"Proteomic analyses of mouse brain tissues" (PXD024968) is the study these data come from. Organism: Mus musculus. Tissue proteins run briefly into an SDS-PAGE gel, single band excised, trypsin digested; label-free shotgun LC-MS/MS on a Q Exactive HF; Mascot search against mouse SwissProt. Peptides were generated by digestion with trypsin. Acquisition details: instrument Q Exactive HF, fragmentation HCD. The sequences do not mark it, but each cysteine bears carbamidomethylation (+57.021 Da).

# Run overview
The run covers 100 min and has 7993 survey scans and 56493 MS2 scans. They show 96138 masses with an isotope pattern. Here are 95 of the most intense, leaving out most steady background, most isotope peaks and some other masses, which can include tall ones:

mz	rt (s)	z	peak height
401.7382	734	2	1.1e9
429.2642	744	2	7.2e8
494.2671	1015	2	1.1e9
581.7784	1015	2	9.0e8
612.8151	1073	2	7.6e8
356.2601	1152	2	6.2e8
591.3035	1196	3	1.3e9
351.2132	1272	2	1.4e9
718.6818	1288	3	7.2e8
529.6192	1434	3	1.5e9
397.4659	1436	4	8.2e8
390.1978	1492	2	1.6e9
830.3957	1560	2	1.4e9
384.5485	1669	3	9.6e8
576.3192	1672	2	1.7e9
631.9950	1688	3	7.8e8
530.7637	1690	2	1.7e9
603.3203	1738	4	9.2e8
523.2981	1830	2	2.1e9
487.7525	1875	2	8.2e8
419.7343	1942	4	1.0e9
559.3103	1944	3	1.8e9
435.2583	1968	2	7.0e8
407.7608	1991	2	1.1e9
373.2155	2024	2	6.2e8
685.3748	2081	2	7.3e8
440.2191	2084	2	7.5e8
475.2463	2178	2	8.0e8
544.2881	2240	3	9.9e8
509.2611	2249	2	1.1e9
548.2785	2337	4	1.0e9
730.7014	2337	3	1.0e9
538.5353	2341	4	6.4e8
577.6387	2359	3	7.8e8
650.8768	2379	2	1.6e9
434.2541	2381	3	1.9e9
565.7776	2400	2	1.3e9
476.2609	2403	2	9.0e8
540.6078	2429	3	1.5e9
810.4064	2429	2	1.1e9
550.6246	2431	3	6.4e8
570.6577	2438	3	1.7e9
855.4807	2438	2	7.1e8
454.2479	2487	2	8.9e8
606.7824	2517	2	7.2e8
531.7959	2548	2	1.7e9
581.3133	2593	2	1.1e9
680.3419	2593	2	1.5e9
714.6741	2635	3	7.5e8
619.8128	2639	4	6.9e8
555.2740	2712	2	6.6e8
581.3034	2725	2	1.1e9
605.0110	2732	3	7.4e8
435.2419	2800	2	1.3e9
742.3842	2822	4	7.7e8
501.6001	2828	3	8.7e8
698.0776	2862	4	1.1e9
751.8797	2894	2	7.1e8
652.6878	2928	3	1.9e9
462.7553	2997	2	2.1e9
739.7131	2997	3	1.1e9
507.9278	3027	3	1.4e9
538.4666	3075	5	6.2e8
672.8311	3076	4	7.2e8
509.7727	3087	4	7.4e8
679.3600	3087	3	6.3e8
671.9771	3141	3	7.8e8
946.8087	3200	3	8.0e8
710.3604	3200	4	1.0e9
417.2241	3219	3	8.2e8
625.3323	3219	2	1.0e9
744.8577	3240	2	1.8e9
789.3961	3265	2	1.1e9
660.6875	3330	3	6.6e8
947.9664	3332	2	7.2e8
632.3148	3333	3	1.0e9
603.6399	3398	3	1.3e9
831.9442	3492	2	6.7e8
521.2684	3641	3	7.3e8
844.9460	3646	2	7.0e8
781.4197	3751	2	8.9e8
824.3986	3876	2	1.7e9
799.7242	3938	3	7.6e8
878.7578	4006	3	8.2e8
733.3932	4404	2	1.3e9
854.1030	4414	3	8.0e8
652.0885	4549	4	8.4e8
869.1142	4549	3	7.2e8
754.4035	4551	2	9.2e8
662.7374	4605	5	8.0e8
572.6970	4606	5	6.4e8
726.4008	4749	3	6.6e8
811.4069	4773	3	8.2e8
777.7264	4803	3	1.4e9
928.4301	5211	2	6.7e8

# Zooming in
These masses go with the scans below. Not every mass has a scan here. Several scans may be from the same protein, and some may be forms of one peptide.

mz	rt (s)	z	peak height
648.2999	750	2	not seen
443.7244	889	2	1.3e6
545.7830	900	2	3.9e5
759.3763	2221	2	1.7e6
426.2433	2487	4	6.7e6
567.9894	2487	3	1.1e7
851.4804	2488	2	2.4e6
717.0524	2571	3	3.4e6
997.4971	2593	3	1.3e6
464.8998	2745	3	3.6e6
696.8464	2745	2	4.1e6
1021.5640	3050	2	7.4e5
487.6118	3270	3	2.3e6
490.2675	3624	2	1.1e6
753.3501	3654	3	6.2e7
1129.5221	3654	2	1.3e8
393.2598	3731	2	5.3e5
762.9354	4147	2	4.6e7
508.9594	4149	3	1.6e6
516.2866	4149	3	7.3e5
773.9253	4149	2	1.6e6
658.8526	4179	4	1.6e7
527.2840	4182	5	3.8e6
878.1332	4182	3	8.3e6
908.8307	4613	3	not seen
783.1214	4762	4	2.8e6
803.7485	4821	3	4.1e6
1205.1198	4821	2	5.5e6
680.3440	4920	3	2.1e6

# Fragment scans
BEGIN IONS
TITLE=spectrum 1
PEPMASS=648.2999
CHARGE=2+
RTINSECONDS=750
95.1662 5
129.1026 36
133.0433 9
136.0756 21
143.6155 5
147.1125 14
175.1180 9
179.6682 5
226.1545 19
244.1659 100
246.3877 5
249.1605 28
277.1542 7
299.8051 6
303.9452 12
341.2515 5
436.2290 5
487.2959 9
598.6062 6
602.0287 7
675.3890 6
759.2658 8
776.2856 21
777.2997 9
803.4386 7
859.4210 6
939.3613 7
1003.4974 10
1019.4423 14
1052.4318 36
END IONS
Ranking:
1. LYCENEKDPK: very strong
Marked peaks: 147.1125 = y(1), 244.1659 = y(2), 859.4210 = y(7), 1019.4423 = y(8), 277.1542 = b(2), 1052.4318 = b(8), 129.1026 = y(1)-18, 226.1545 = y(2)-18, 249.1605 = a(2), 133.0433 = immonium C(cam), 136.0756 = immonium Y

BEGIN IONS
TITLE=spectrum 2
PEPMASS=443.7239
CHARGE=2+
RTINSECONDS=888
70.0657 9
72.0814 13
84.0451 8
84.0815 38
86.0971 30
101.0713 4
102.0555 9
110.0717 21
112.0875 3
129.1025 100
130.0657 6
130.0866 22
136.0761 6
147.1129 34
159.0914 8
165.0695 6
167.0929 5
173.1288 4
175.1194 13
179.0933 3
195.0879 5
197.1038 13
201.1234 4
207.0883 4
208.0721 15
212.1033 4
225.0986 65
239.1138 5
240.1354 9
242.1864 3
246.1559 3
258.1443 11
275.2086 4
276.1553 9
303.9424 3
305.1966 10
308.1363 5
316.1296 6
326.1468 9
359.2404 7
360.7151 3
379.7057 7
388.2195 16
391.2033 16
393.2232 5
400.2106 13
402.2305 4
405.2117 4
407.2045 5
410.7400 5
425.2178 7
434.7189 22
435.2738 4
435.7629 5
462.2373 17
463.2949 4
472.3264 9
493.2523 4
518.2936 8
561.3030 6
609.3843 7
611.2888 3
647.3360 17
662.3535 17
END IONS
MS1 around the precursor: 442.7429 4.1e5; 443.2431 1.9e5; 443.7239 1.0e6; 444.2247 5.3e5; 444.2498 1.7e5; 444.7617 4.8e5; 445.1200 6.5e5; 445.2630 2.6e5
Ranking:
1. SHTVWEK: very strong
Marked peaks: 147.1129 = y(1), 276.1553 = y(2), 462.2373 = y(3), 561.3030 = y(4), 662.3535 = y(5), 400.2106 = y(6)^2+, 225.0986 = b(2), 326.1468 = b(3), 425.2178 = b(4), 611.2888 = b(5), 129.1025 = y(1)-18, 130.0866 = y(1)-17, 258.1443 = y(2)-18, 391.2033 = y(6)-18^2+, 207.0883 = b(2)-18, 308.1363 = b(3)-18, 407.2045 = b(4)-18, 197.1038 = a(2), 434.7189 = prec-18^2+, 173.1288 = int. TV-28, 201.1234 = int. TV, 239.1138 = int. HT, 316.1296 = int. WE, 72.0814 = immonium V, 84.0451 = immonium E-18, 84.0815 = immonium K-17, 102.0555 = immonium E, 110.0717 = immonium H, 159.0914 = immonium W

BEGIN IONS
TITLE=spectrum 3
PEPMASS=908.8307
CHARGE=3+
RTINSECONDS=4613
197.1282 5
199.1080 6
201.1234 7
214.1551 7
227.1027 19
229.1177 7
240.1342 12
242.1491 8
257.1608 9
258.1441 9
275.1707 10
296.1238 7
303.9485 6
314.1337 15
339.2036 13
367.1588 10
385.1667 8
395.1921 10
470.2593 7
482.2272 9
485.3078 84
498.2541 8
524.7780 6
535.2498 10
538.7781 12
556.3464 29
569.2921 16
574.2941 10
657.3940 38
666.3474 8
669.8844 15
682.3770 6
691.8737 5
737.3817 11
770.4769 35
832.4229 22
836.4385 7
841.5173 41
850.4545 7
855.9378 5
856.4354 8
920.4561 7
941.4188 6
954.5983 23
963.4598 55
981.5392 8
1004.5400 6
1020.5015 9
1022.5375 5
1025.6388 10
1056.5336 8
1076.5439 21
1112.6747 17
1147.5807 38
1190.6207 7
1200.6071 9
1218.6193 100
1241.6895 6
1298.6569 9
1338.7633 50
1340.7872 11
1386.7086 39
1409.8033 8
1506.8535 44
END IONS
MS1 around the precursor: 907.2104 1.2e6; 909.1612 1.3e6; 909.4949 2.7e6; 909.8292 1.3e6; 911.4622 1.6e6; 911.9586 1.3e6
Ranking:
1. KGPTAFTEMLAAPAPESALAITAPIQK: very strong
Marked peaks: 275.1707 = y(2), 485.3078 = y(4), 556.3464 = y(5), 657.3940 = y(6), 770.4769 = y(7), 841.5173 = y(8), 954.5983 = y(9), 1025.6388 = y(10), 1112.6747 = y(11), 1338.7633 = y(13), 669.8844 = y(13)^2+, 1409.8033 = y(14), 1506.8535 = y(15), 832.4229 = b(8), 963.4598 = b(9), 1076.5439 = b(10), 538.7781 = b(10)^2+, 1147.5807 = b(11), 574.2941 = b(11)^2+, 1218.6193 = b(12), 1386.7086 = b(14), 257.1608 = y(2)-18, 258.1441 = y(2)-17, 1200.6071 = b(12)-18, 1298.6569 = b(13)-17, 1190.6207 = a(12), 199.1080 = int. PT, 214.1551 = int. IQ-28, 227.1027 = int. PE, 240.1342 = int. AAP, 242.1491 = int. IQ, 296.1238 = int. PES-18, 314.1337 = int. PES, 339.2036 = int. PIQ, 395.1921 = int. PAPE, 482.2272 = int. PAPES, 498.2541 = int. PESAL, 569.2921 = int. PESALA

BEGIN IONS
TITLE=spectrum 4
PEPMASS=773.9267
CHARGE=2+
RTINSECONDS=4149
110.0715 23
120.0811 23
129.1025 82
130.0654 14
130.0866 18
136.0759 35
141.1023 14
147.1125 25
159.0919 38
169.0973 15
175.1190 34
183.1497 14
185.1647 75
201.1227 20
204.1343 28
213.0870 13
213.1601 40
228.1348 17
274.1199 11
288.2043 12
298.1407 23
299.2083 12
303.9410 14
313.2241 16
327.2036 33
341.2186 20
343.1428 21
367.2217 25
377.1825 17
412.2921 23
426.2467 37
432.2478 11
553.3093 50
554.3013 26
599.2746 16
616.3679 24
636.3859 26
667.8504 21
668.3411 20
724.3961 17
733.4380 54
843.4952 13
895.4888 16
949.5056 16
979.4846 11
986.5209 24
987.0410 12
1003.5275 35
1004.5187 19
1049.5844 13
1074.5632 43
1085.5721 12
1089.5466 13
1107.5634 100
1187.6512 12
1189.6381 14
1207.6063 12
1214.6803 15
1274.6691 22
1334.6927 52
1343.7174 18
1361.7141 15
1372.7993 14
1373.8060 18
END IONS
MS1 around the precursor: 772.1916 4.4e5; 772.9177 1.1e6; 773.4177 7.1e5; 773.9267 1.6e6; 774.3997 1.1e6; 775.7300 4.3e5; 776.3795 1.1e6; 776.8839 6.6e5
Ranking:
1. VLGGLPDVVTIQEGK + a sodium ion in place of a proton (+21.982 Da) (site open): strong
Marked peaks: 147.1125 = y(1), 204.1343 = y(2), 895.4888 = y(8), 1107.5634 = y(10), 1334.6927 = y(13), 667.8504 = y(13)^2+, 724.3961 = y(14)^2+, 213.1601 = b(2), 327.2036 = b(4), 1343.7174 = b(13), 129.1025 = y(1)-18, 130.0866 = y(1)-17, 1089.5466 = y(10)-18, 185.1647 = a(2), 299.2083 = a(4), 228.1348 = int. LGG, 341.2186 = int. LGGL

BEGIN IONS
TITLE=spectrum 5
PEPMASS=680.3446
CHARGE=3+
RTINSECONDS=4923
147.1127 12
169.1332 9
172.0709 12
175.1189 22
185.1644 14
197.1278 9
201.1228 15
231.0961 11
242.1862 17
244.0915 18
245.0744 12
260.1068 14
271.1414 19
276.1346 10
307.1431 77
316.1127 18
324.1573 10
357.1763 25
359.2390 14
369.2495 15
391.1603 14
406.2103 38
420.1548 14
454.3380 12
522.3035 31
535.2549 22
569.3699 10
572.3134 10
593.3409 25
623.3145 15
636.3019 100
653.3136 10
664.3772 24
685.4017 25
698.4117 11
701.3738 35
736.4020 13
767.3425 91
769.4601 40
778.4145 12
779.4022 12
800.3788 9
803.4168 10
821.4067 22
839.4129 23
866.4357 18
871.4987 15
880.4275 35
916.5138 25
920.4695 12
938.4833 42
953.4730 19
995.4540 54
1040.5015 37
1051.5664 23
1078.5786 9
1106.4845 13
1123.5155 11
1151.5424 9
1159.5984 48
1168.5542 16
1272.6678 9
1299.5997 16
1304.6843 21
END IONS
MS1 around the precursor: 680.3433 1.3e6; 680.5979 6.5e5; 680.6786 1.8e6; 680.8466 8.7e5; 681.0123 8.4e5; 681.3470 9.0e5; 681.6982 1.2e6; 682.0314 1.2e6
Ranking:
1. LKLVDEAFQDLMTEVCK: very strong
Marked peaks: 147.1127 = y(1), 307.1431 = y(2), 406.2103 = y(3), 535.2549 = y(4), 636.3019 = y(5), 767.3425 = y(6), 880.4275 = y(7), 995.4540 = y(8), 1123.5155 = y(9), 242.1862 = b(2), 454.3380 = b(4), 569.3699 = b(5), 698.4117 = b(6), 916.5138 = b(8), 1159.5984 = b(10), 1106.4845 = y(9)-17, 169.1332 = b(3)-18^2+, 231.0961 = int. TE, 244.0915 = int. QD, 245.0744 = int. DE, 260.1068 = int. VC, 276.1346 = int. FQ, 316.1127 = int. DEA, 357.1763 = int. QDL, 391.1603 = int. FQD

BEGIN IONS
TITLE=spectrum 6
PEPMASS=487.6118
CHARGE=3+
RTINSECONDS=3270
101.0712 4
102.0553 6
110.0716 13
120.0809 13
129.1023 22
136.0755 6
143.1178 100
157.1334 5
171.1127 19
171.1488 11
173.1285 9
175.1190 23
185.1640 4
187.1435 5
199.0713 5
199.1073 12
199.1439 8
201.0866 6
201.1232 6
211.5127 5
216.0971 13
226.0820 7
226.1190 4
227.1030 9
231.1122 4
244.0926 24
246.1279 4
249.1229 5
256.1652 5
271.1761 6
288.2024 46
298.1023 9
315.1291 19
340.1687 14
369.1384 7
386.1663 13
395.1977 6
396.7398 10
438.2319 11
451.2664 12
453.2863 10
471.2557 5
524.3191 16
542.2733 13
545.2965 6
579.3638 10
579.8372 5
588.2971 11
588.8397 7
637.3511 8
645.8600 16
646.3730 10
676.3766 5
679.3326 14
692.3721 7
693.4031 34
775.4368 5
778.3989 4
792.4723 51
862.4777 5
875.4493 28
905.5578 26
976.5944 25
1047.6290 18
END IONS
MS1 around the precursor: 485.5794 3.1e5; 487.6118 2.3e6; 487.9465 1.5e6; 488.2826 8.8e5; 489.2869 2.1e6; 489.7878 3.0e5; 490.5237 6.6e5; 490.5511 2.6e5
Ranking:
1. GLNEAAIVNKYLR: very strong
Marked peaks: 175.1190 = y(1), 288.2024 = y(2), 451.2664 = y(3), 579.3638 = y(4), 693.4031 = y(5), 792.4723 = y(6), 396.7398 = y(6)^2+, 905.5578 = y(7), 453.2863 = y(7)^2+, 976.5944 = y(8), 1047.6290 = y(9), 524.3191 = y(9)^2+, 588.8397 = y(10)^2+, 645.8600 = y(11)^2+, 171.1127 = b(2), 271.1761 = y(2)-17, 676.3766 = y(5)-17, 579.8372 = y(10)-18^2+, 637.3511 = y(11)-17^2+, 143.1178 = a(2), 201.0866 = int. EA, 216.0971 = int. NE-28, 226.0820 = int. NE-18, 244.0926 = int. NE, 256.1652 = int. AAI, 315.1291 = int. NEA, 386.1663 = int. NEAA, 102.0553 = immonium E, 136.0755 = immonium Y

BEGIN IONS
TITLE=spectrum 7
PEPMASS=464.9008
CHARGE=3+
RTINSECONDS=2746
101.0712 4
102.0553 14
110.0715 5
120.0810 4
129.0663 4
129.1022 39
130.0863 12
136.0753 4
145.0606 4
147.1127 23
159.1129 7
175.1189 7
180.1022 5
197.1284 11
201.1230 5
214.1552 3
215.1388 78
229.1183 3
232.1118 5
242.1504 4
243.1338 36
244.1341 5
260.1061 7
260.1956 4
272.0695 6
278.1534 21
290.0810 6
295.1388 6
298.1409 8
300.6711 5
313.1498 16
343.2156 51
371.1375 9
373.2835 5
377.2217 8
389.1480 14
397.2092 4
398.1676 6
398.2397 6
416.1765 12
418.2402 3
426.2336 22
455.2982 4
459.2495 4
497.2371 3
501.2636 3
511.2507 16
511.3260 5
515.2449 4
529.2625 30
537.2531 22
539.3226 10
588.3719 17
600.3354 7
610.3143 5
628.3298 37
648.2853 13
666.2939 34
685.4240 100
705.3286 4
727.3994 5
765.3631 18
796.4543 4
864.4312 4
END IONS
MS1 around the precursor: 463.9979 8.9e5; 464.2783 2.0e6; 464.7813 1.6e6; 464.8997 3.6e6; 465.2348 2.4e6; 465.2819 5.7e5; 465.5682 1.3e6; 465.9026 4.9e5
Ranking:
1. DGDKLVVECVMK: very strong
Marked peaks: 147.1127 = y(1), 278.1534 = y(2), 377.2217 = y(3), 537.2531 = y(4), 666.2939 = y(5), 765.3631 = y(6), 864.4312 = y(7), 416.1765 = b(4), 529.2625 = b(5), 628.3298 = b(6), 727.3994 = b(7), 129.1022 = y(1)-18, 130.0863 = y(1)-17, 648.2853 = y(5)-18, 398.1676 = b(4)-18, 511.2507 = b(5)-18, 610.3143 = b(6)-18, 145.0606 = a(2), 501.2636 = a(5), 600.3354 = a(6), 371.1375 = int. VEC-18, 389.1480 = int. VEC, 102.0553 = immonium E

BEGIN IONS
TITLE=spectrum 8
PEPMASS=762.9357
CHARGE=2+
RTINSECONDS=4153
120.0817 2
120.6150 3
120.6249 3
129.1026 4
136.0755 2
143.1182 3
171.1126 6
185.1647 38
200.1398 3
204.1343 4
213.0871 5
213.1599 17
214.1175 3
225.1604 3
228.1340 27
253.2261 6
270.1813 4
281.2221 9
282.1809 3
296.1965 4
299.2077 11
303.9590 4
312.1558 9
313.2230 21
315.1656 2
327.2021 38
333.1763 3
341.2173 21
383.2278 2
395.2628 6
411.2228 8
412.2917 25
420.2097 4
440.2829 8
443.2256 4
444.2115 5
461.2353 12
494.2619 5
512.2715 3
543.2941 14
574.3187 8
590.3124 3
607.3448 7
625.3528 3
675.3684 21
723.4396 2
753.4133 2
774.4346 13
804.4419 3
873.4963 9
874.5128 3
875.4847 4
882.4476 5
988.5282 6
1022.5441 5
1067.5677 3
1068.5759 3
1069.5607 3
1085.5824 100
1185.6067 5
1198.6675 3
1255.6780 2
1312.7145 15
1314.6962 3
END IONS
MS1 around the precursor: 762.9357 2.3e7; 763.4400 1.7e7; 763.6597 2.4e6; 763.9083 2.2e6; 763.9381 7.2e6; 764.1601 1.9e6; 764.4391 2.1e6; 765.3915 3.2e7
Against scan 4, the neutral mass is about 21.98 Da lighter. The peaks in common include scan 4's b(2), b(4) and y(2). Moved by the same mass: that scan's y(8) to 873.4963, y(10) to 1085.5824, y(13) to 1312.7145.
Ranking:
1. VLGGLPDVVTIQEGK: very strong
Marked peaks: 204.1343 = y(2), 333.1763 = y(3), 461.2353 = y(4), 574.3187 = y(5), 675.3684 = y(6), 774.4346 = y(7), 873.4963 = y(8), 988.5282 = y(9), 1085.5824 = y(10), 543.2941 = y(10)^2+, 1198.6675 = y(11), 1255.6780 = y(12), 1312.7145 = y(13), 213.1599 = b(2), 270.1813 = b(3), 327.2021 = b(4), 440.2829 = b(5), 129.1026 = y(1)-18, 315.1656 = y(3)-18, 443.2256 = y(4)-18, 444.2115 = y(4)-17, 1067.5677 = y(10)-18, 185.1647 = a(2), 299.2077 = a(4), 412.2917 = a(5), 143.1182 = int. LG-28, 171.1126 = int. LG, 213.0871 = int. PD, 228.1340 = int. LGG, 312.1558 = int. PDV, 341.2173 = int. LGGL, 411.2228 = int. PDVV, 512.2715 = int. PDVVT, 625.3528 = int. PDVVTI, 1068.5759 = y(10)-18 iso1

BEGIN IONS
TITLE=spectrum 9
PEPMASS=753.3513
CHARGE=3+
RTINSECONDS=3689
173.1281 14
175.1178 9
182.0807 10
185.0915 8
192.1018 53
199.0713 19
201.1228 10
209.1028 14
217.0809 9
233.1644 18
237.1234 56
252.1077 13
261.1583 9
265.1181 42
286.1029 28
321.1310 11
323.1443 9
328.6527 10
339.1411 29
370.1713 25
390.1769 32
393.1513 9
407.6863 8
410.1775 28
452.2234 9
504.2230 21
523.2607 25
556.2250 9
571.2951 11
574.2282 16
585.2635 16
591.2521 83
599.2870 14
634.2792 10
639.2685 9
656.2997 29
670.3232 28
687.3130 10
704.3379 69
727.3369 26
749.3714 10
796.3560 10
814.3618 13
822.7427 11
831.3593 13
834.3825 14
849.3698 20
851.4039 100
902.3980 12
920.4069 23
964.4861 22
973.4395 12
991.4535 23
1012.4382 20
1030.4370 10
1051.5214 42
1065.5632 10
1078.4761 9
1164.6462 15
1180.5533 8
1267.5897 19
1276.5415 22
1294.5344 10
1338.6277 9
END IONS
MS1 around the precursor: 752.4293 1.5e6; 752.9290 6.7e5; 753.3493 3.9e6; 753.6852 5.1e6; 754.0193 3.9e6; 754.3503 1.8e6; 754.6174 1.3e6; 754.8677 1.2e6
Ranking:
1. YTPSGQSGAAASESLFISNHAY: very strong
Marked peaks: 182.0807 = y(1), 390.1769 = y(3), 504.2230 = y(4), 591.2521 = y(5), 704.3379 = y(6), 851.4039 = y(7), 964.4861 = y(8), 1051.5214 = y(9), 1180.5533 = y(10), 1267.5897 = y(11), 1338.6277 = y(12), 265.1181 = b(2), 634.2792 = b(6), 849.3698 = b(9), 920.4069 = b(10), 991.4535 = b(11), 1078.4761 = b(12), 1294.5344 = b(14), 574.2282 = y(5)-17, 687.3130 = y(6)-17, 834.3825 = y(7)-17, 831.3593 = b(9)-18, 902.3980 = b(10)-18, 973.4395 = b(11)-18, 1276.5415 = b(14)-18, 237.1234 = a(2), 173.1281 = int. SL-28, 185.0915 = int. PS, 199.0713 = int. SE-18, 201.1228 = int. SL, 209.1028 = int. HA, 217.0809 = int. SE, 233.1644 = int. LF-28, 252.1077 = int. NH, 261.1583 = int. LF, 321.1310 = int. SNH-18, 323.1443 = int. NHA, 339.1411 = int. SNH, 370.1713 = int. PSGQ, 410.1775 = int. SNHA, 452.2234 = int. ISNH

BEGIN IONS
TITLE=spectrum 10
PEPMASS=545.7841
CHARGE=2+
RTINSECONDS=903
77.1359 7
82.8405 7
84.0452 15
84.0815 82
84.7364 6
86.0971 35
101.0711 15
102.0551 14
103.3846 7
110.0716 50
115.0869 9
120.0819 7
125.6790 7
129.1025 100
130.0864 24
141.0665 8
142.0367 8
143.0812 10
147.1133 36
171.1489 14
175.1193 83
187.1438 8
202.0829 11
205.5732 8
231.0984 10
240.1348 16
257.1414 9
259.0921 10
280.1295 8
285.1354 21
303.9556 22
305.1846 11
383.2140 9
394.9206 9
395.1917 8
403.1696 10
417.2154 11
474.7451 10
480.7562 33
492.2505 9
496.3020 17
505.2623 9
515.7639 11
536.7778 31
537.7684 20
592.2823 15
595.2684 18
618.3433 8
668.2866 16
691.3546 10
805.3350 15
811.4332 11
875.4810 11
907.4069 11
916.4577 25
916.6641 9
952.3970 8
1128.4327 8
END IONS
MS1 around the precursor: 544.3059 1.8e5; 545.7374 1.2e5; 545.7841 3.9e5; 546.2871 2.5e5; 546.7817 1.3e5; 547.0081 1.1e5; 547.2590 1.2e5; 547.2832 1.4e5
Ranking:
1. KELSDIAHR, carrying a sodium ion in place of a proton (+21.982 Da) at an undetermined site: strong
Marked peaks: 175.1193 = y(1), 383.2140 = y(3), 496.3020 = y(4), 811.4332 = y(7), 280.1295 = b(2), 595.2684 = b(5), 916.4577 = b(8), 536.7778 = prec-18^2+, 84.0815 = immonium K-17, 86.0971 = immonium L/I, 110.0716 = immonium H

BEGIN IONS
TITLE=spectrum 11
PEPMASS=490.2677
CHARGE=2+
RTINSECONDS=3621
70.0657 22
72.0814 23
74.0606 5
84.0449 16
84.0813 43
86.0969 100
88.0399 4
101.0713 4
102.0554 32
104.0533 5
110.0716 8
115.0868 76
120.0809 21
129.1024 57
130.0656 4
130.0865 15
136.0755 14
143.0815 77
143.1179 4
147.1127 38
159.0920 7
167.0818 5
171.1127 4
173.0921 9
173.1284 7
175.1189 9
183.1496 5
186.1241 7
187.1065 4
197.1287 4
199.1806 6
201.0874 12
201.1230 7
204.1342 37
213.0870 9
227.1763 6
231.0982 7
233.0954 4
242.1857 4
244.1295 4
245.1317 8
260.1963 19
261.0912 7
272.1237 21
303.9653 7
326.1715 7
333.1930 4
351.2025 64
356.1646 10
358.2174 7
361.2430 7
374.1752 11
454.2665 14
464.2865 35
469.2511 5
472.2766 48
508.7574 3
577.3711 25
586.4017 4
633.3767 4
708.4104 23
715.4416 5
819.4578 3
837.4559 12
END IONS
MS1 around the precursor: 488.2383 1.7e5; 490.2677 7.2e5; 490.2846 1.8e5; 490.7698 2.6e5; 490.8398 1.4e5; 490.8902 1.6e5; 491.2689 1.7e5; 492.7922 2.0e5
Ranking:
1. AAEMLLFGK: very strong
Marked peaks: 147.1127 = y(1), 204.1342 = y(2), 351.2025 = y(3), 464.2865 = y(4), 577.3711 = y(5), 708.4104 = y(6), 837.4559 = y(7), 143.0815 = b(2), 272.1237 = b(3), 129.1024 = y(1)-18, 130.0865 = y(1)-17, 186.1241 = y(2)-18, 187.1065 = y(2)-17, 333.1930 = y(3)-18, 115.0868 = a(2), 244.1295 = a(3), 173.0921 = int. AE-28, 199.1806 = int. LL-28, 201.0874 = int. AE, 227.1763 = int. LL, 233.0954 = int. EM-28, 245.1317 = int. ML, 261.0912 = int. EM, 356.1646 = int. EML-18, 358.2174 = int. MLL, 374.1752 = int. EML, 84.0449 = immonium E-18, 84.0813 = immonium K-17, 86.0969 = immonium L/I, 102.0554 = immonium E, 104.0533 = immonium M, 120.0809 = immonium F

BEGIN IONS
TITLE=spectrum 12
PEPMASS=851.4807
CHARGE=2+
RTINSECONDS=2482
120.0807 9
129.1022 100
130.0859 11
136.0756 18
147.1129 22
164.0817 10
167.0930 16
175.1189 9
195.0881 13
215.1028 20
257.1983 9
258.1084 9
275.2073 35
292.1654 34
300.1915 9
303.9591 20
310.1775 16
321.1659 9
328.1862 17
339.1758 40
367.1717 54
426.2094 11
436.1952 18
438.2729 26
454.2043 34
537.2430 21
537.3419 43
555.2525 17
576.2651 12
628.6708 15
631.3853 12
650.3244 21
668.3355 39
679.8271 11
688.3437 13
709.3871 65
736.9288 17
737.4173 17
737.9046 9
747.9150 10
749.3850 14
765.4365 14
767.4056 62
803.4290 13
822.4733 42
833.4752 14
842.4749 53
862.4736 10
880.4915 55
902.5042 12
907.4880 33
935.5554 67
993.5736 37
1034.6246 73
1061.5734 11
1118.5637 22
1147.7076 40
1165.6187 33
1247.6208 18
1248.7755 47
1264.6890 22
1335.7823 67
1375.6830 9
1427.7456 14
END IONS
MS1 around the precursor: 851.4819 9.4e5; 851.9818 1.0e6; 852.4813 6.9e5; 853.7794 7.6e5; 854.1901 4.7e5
Ranking:
1. ATGHSTLVLIGDVYKK: very strong
Marked peaks: 147.1129 = y(1), 275.2073 = y(2), 438.2729 = y(3), 537.3419 = y(4), 709.3871 = y(6), 822.4733 = y(7), 935.5554 = y(8), 1034.6246 = y(9), 1147.7076 = y(10), 1335.7823 = y(12), 736.9288 = y(13)^2+, 765.4365 = y(14)^2+, 367.1717 = b(4), 454.2043 = b(5), 555.2525 = b(6), 668.3355 = b(7), 767.4056 = b(8), 880.4915 = b(9), 993.5736 = b(10), 1165.6187 = b(12), 1264.6890 = b(13), 1427.7456 = b(14), 129.1022 = y(1)-18, 130.0859 = y(1)-17, 257.1983 = y(2)-18, 436.1952 = b(5)-18, 537.2430 = b(6)-18, 650.3244 = b(7)-18, 862.4736 = b(9)-18, 339.1758 = a(4), 426.2094 = a(5), 842.4749 = prec-18^2+, 167.0930 = int. GH-28, 195.0881 = int. GH, 215.1028 = int. DV, 292.1654 = int. YK, 136.0756 = immonium Y

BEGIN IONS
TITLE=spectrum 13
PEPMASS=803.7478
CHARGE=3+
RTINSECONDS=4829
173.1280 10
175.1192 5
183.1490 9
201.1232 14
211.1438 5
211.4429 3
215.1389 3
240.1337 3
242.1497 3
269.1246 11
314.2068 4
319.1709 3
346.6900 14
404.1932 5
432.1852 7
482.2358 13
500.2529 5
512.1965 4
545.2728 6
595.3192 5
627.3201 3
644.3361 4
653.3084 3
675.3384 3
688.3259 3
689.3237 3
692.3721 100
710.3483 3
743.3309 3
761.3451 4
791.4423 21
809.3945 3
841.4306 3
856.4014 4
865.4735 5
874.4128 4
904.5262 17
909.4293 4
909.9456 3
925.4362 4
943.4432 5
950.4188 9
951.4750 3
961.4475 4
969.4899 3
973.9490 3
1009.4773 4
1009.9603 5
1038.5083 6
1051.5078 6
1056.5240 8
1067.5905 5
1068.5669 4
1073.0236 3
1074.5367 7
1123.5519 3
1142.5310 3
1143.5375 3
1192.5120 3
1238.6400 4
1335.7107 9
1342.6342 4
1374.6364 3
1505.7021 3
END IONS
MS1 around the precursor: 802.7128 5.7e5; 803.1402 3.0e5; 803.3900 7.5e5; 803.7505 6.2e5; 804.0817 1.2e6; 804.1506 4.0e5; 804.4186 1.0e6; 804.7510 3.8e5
Ranking:
1. SLLSGEETGSLPGNYLVPIYSGR: very strong
Marked peaks: 175.1192 = y(1), 319.1709 = y(3), 482.2358 = y(4), 595.3192 = y(5), 692.3721 = y(6), 346.6900 = y(6)^2+, 791.4423 = y(7), 904.5262 = y(8), 1067.5905 = y(9), 1238.6400 = y(11), 1335.7107 = y(12), 201.1232 = b(2), 314.2068 = b(3), 874.4128 = b(9), 961.4475 = b(10), 1074.5367 = b(11), 1342.6342 = b(14), 1505.7021 = b(15), 675.3384 = y(6)-17, 856.4014 = b(9)-18, 943.4432 = b(10)-18, 1056.5240 = b(11)-18, 173.1280 = a(2), 183.1490 = int. LP-28, 211.1438 = int. LP, 269.1246 = int. PGN, 432.1852 = int. PGNY, 545.2728 = int. PGNYL, 644.3361 = int. PGNYLV

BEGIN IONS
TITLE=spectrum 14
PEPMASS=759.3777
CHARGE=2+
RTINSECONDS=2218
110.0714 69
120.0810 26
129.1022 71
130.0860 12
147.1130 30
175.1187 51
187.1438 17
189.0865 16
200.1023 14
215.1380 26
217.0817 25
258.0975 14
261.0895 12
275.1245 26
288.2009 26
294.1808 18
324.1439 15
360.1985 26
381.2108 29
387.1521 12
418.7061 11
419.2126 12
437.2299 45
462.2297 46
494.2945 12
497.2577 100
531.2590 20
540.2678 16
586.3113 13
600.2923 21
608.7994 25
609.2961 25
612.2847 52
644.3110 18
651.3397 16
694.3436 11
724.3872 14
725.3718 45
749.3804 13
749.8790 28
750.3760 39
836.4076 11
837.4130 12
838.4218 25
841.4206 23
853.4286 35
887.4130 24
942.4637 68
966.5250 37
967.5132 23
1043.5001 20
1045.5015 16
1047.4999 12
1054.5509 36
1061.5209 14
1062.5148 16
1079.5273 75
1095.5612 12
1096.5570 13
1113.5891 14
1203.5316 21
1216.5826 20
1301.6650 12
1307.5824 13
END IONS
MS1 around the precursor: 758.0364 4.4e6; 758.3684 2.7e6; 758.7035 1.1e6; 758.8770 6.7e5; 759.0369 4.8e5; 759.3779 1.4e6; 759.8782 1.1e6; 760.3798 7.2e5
Ranking:
1. SESTFKNTEISFK: very strong
Marked peaks: 147.1130 = y(1), 294.1808 = y(2), 381.2108 = y(3), 494.2945 = y(4), 724.3872 = y(6), 838.4218 = y(7), 966.5250 = y(8), 1113.5891 = y(9), 1301.6650 = y(11), 651.3397 = y(11)^2+, 217.0817 = b(2), 129.1022 = y(1)-18, 130.0860 = y(1)-17, 1096.5570 = y(9)-17, 387.1521 = b(4)-18, 189.0865 = a(2), 750.3760 = prec-18^2+, 120.0810 = immonium F

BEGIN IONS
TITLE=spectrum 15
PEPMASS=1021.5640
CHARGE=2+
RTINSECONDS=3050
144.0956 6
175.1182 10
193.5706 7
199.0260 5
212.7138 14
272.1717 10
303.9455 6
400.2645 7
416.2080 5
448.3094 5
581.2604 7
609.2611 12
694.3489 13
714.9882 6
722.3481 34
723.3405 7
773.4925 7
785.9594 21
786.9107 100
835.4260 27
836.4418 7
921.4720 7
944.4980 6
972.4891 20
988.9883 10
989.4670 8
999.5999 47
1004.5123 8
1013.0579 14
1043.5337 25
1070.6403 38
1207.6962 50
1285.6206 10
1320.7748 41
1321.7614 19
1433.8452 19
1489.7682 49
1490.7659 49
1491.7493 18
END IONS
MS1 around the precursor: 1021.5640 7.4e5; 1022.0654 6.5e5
Ranking:
1. LNEDHLLHAPEFIIKPR: very strong
Marked peaks: 175.1182 = y(1), 272.1717 = y(2), 400.2645 = y(3), 773.4925 = y(6), 999.5999 = y(8), 1070.6403 = y(9), 1207.6962 = y(10), 1320.7748 = y(11), 1433.8452 = y(12), 785.9594 = y(13)^2+, 609.2611 = b(5), 722.3481 = b(6), 835.4260 = b(7), 972.4891 = b(8), 1043.5337 = b(9), 694.3489 = a(6), 944.4980 = a(8), 1013.0579 = prec-17^2+

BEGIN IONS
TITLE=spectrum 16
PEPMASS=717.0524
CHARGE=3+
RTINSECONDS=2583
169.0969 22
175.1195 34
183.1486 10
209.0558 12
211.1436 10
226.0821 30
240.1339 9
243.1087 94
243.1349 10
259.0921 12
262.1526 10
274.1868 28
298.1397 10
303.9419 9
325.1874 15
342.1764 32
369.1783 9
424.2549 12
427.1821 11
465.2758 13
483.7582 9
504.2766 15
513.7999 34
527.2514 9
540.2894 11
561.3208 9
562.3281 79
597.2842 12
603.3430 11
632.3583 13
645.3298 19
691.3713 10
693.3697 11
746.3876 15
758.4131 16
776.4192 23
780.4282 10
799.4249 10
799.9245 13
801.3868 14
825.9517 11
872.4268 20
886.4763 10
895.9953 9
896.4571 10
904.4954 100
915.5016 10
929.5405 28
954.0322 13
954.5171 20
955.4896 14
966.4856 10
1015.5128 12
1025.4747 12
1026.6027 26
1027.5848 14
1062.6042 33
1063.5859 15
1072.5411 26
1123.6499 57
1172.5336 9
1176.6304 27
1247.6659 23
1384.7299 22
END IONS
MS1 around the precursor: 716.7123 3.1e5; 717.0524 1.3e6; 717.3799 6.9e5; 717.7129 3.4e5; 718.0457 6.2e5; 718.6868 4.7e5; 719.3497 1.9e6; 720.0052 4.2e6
Ranking:
1. NQVPINVHANPGKYIIESR: very strong
Marked peaks: 175.1195 = y(1), 262.1526 = y(2), 504.2766 = y(4), 780.4282 = y(6), 1062.6042 = y(9), 1176.6304 = y(10), 1247.6659 = y(11), 1384.7299 = y(12), 799.4249 = y(14)^2+, 904.4954 = y(16)^2+, 954.0322 = y(17)^2+, 243.1087 = b(2), 342.1764 = b(3), 895.9953 = y(16)-17^2+, 226.0821 = b(2)-17, 325.1874 = int. QVP, 424.2549 = int. VPIN, 799.9245 = y(14)^2+ iso1

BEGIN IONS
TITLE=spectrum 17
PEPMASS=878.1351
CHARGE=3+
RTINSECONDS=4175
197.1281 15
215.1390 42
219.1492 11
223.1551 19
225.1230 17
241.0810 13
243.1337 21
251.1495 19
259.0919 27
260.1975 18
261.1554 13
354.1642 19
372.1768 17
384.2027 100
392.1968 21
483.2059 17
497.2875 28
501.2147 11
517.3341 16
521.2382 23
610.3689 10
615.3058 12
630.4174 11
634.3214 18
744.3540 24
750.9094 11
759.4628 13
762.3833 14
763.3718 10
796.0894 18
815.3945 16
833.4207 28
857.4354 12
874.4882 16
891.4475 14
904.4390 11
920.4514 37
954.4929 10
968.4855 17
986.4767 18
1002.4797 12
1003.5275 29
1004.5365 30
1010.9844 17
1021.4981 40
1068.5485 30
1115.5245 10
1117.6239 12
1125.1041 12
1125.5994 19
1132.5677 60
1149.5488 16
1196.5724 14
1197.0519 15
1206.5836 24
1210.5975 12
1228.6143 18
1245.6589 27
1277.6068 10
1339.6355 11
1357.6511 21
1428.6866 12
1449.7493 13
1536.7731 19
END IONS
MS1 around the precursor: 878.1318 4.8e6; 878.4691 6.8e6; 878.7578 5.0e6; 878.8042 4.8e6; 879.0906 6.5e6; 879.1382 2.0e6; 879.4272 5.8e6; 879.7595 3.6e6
Ranking:
1. VFHILDKDKSGFIEEDELGSILK: very strong
Marked peaks: 260.1975 = y(2), 517.3341 = y(5), 630.4174 = y(6), 759.4628 = y(7), 874.4882 = y(8), 1003.5275 = y(9), 1132.5677 = y(10), 1245.6589 = y(11), 1449.7493 = y(13), 1536.7731 = y(14), 954.4929 = y(17)^2+, 1068.5485 = y(19)^2+, 1125.1041 = y(20)^2+, 796.0894 = y(21)^3+, 384.2027 = b(3), 497.2875 = b(4), 610.3689 = b(5), 750.9094 = b(13)^2+, 1228.6143 = y(11)-17, 219.1492 = a(2), 1004.5365 = y(9) iso1, 1125.5994 = y(20)^2+ iso1
Probably co-isolated: ELEEISERLEEAGGATSAQIEMNK/3 at m/z 878.76, with 243.1337 = b(2), 261.1554 = y(2), 372.1768 = b(3), 392.1968 = y(3), 521.2382 = y(4), 634.3214 = y(5), 762.3833 = y(6), 833.4207 = y(7), 920.4514 = y(8), 986.4767 = b(8), 1021.4981 = y(9), 1149.5488 = y(11), 1206.5836 = y(12), 1277.6068 = y(13), 1357.6511 = b(11), 1428.6866 = b(12)

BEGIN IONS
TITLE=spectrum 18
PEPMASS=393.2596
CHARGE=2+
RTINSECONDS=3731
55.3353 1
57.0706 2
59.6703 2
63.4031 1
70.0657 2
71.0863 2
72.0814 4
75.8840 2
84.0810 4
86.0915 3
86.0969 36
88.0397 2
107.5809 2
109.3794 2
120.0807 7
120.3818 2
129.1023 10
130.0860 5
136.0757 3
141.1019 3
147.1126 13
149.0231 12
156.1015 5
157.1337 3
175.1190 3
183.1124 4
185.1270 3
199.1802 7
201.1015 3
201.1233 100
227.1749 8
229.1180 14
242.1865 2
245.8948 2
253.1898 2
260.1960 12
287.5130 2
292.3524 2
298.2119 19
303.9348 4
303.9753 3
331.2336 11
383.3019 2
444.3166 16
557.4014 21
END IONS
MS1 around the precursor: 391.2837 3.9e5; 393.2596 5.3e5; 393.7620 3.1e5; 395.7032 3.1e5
Ranking:
1. DIILALK: strong
Marked peaks: 147.1126 = y(1), 260.1960 = y(2), 331.2336 = y(3), 444.3166 = y(4), 557.4014 = y(5), 229.1180 = b(2), 129.1023 = y(1)-18, 130.0860 = y(1)-17, 242.1865 = y(2)-18, 88.0397 = a(1), 201.1233 = a(2), 157.1337 = int. LA-28, 185.1270 = int. LA, 199.1802 = int. II-28, 227.1749 = int. II, 298.2119 = int. ILA, 84.0810 = immonium K-17, 86.0969 = immonium L/I

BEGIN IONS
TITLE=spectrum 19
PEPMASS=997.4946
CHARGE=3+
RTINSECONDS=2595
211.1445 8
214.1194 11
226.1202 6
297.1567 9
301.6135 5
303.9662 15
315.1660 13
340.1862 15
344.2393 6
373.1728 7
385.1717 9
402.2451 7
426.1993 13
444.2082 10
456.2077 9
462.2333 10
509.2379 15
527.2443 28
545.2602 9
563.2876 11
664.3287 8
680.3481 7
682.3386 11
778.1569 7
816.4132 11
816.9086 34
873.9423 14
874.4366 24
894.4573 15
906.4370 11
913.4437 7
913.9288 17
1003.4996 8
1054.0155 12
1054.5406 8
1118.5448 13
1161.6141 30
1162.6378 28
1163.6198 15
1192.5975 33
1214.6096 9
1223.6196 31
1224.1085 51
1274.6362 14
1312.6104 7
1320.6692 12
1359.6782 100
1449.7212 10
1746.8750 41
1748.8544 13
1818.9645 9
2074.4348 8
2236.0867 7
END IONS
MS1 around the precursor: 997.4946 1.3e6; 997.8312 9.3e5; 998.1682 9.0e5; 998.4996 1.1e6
Ranking:
1. AAATETPIETSTAPSLEGAPKETSETSVSK: strong
Marked peaks: 1192.5975 = y(11), 1320.6692 = y(13), 1449.7212 = y(14), 1746.8750 = y(17), 873.9423 = y(17)^2+, 1003.4996 = y(20)^2+, 1054.0155 = y(21)^2+, 2236.0867 = y(22), 1118.5448 = y(22)^2+, 1223.6196 = y(24)^2+, 214.1194 = b(3), 315.1660 = b(4), 444.2082 = b(5), 545.2602 = b(6), 816.4132 = y(16)-18^2+, 816.9086 = y(16)-17^2+, 1214.6096 = y(24)-18^2+, 297.1567 = b(4)-18, 426.1993 = b(5)-18, 527.2443 = b(6)-18, 226.1202 = int. GAP, 340.1862 = int. PIE, 373.1728 = int. AATE, 874.4366 = y(17)^2+ iso1

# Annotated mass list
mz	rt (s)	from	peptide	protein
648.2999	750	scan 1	LYCENEKDPK	Iars2
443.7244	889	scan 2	SHTVWEK	Myom1
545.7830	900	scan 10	KELSDIAHR with a sodium ion in place of a proton (+21.982 Da); the site is not settled	Aldoa
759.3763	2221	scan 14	SESTFKNTEISFK	Fabp4
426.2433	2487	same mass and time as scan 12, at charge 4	ATGHSTLVLIGDVYKK	Myom1
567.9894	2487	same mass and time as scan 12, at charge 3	ATGHSTLVLIGDVYKK	Myom1
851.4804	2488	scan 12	ATGHSTLVLIGDVYKK	Myom1
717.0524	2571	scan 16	NQVPINVHANPGKYIIESR	Myom1
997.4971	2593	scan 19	AAATETPIETSTAPSLEGAPKETSETSVSK	Naca
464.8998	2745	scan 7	DGDKLVVECVMK	Fabp4
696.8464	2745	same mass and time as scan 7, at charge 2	DGDKLVVECVMK	Fabp4
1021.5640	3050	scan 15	LNEDHLLHAPEFIIKPR	Myom1
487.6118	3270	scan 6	GLNEAAIVNKYLR	Myom1
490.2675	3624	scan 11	AAEMLLFGK	Eci2 (or a close relative)
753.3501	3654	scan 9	YTPSGQSGAAASESLFISNHAY	Aldoa
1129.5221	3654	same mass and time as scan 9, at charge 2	YTPSGQSGAAASESLFISNHAY	Aldoa
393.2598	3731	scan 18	DIILALK	Eci2
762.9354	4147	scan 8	VLGGLPDVVTIQEGK	Myom1
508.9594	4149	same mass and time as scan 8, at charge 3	VLGGLPDVVTIQEGK	Myom1
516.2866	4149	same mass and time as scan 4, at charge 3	VLGGLPDVVTIQEGK with a sodium ion in place of a proton (+21.982 Da) (unlocalised)	Myom1
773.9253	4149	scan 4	VLGGLPDVVTIQEGK with a sodium ion in place of a proton (+21.982 Da); the site is not settled	Myom1
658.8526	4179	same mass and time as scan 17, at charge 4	VFHILDKDKSGFIEEDELGSILK	Pvalb
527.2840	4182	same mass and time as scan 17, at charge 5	VFHILDKDKSGFIEEDELGSILK	Pvalb
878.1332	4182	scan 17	VFHILDKDKSGFIEEDELGSILK	Pvalb
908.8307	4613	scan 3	KGPTAFTEMLAAPAPESALAITAPIQK	Naca
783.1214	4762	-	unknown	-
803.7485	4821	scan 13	SLLSGEETGSLPGNYLVPIYSGR	Myom1
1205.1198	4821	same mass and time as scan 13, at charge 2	SLLSGEETGSLPGNYLVPIYSGR	Myom1
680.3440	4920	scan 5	LKLVDEAFQDLMTEVCK	Myom1

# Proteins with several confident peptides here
- Scans 2, 4, 5, 6, 8, 12, 13, 15 and 16: 8 peptides of Myomesin-1 (Myom1, Q62234). These scans cover residues 133-155, 249-272, 294-312, 1071-1083, 1307-1322, 1423-1439 and 1556-1570 of its 1667 residues.
- Scans 3 and 19: 2 peptides of Nascent polypeptide-associated complex subunit alpha, muscle-specific form (Naca, P70670). These scans cover residues 1681-1710 and 1780-1806 of its 2187 residues.
- Scans 7 and 14: 2 peptides of Fatty acid-binding protein, adipocyte (Fabp4, P04117). These scans cover residues 54-66 and 110-121 of its 132 residues.
- Scans 9 and 10: 2 peptides of Fructose-bisphosphate aldolase A (Aldoa, P05064). These scans cover residues 14-22 and 343-364 of its 364 residues.
- Scans 11 and 18: 2 peptides of Enoyl-CoA delta isomerase 2 (Eci2, Q9WUR2). These scans cover residues 169-175 and 293-301 of its 391 residues. 1 of the peptides could also come from a close relative.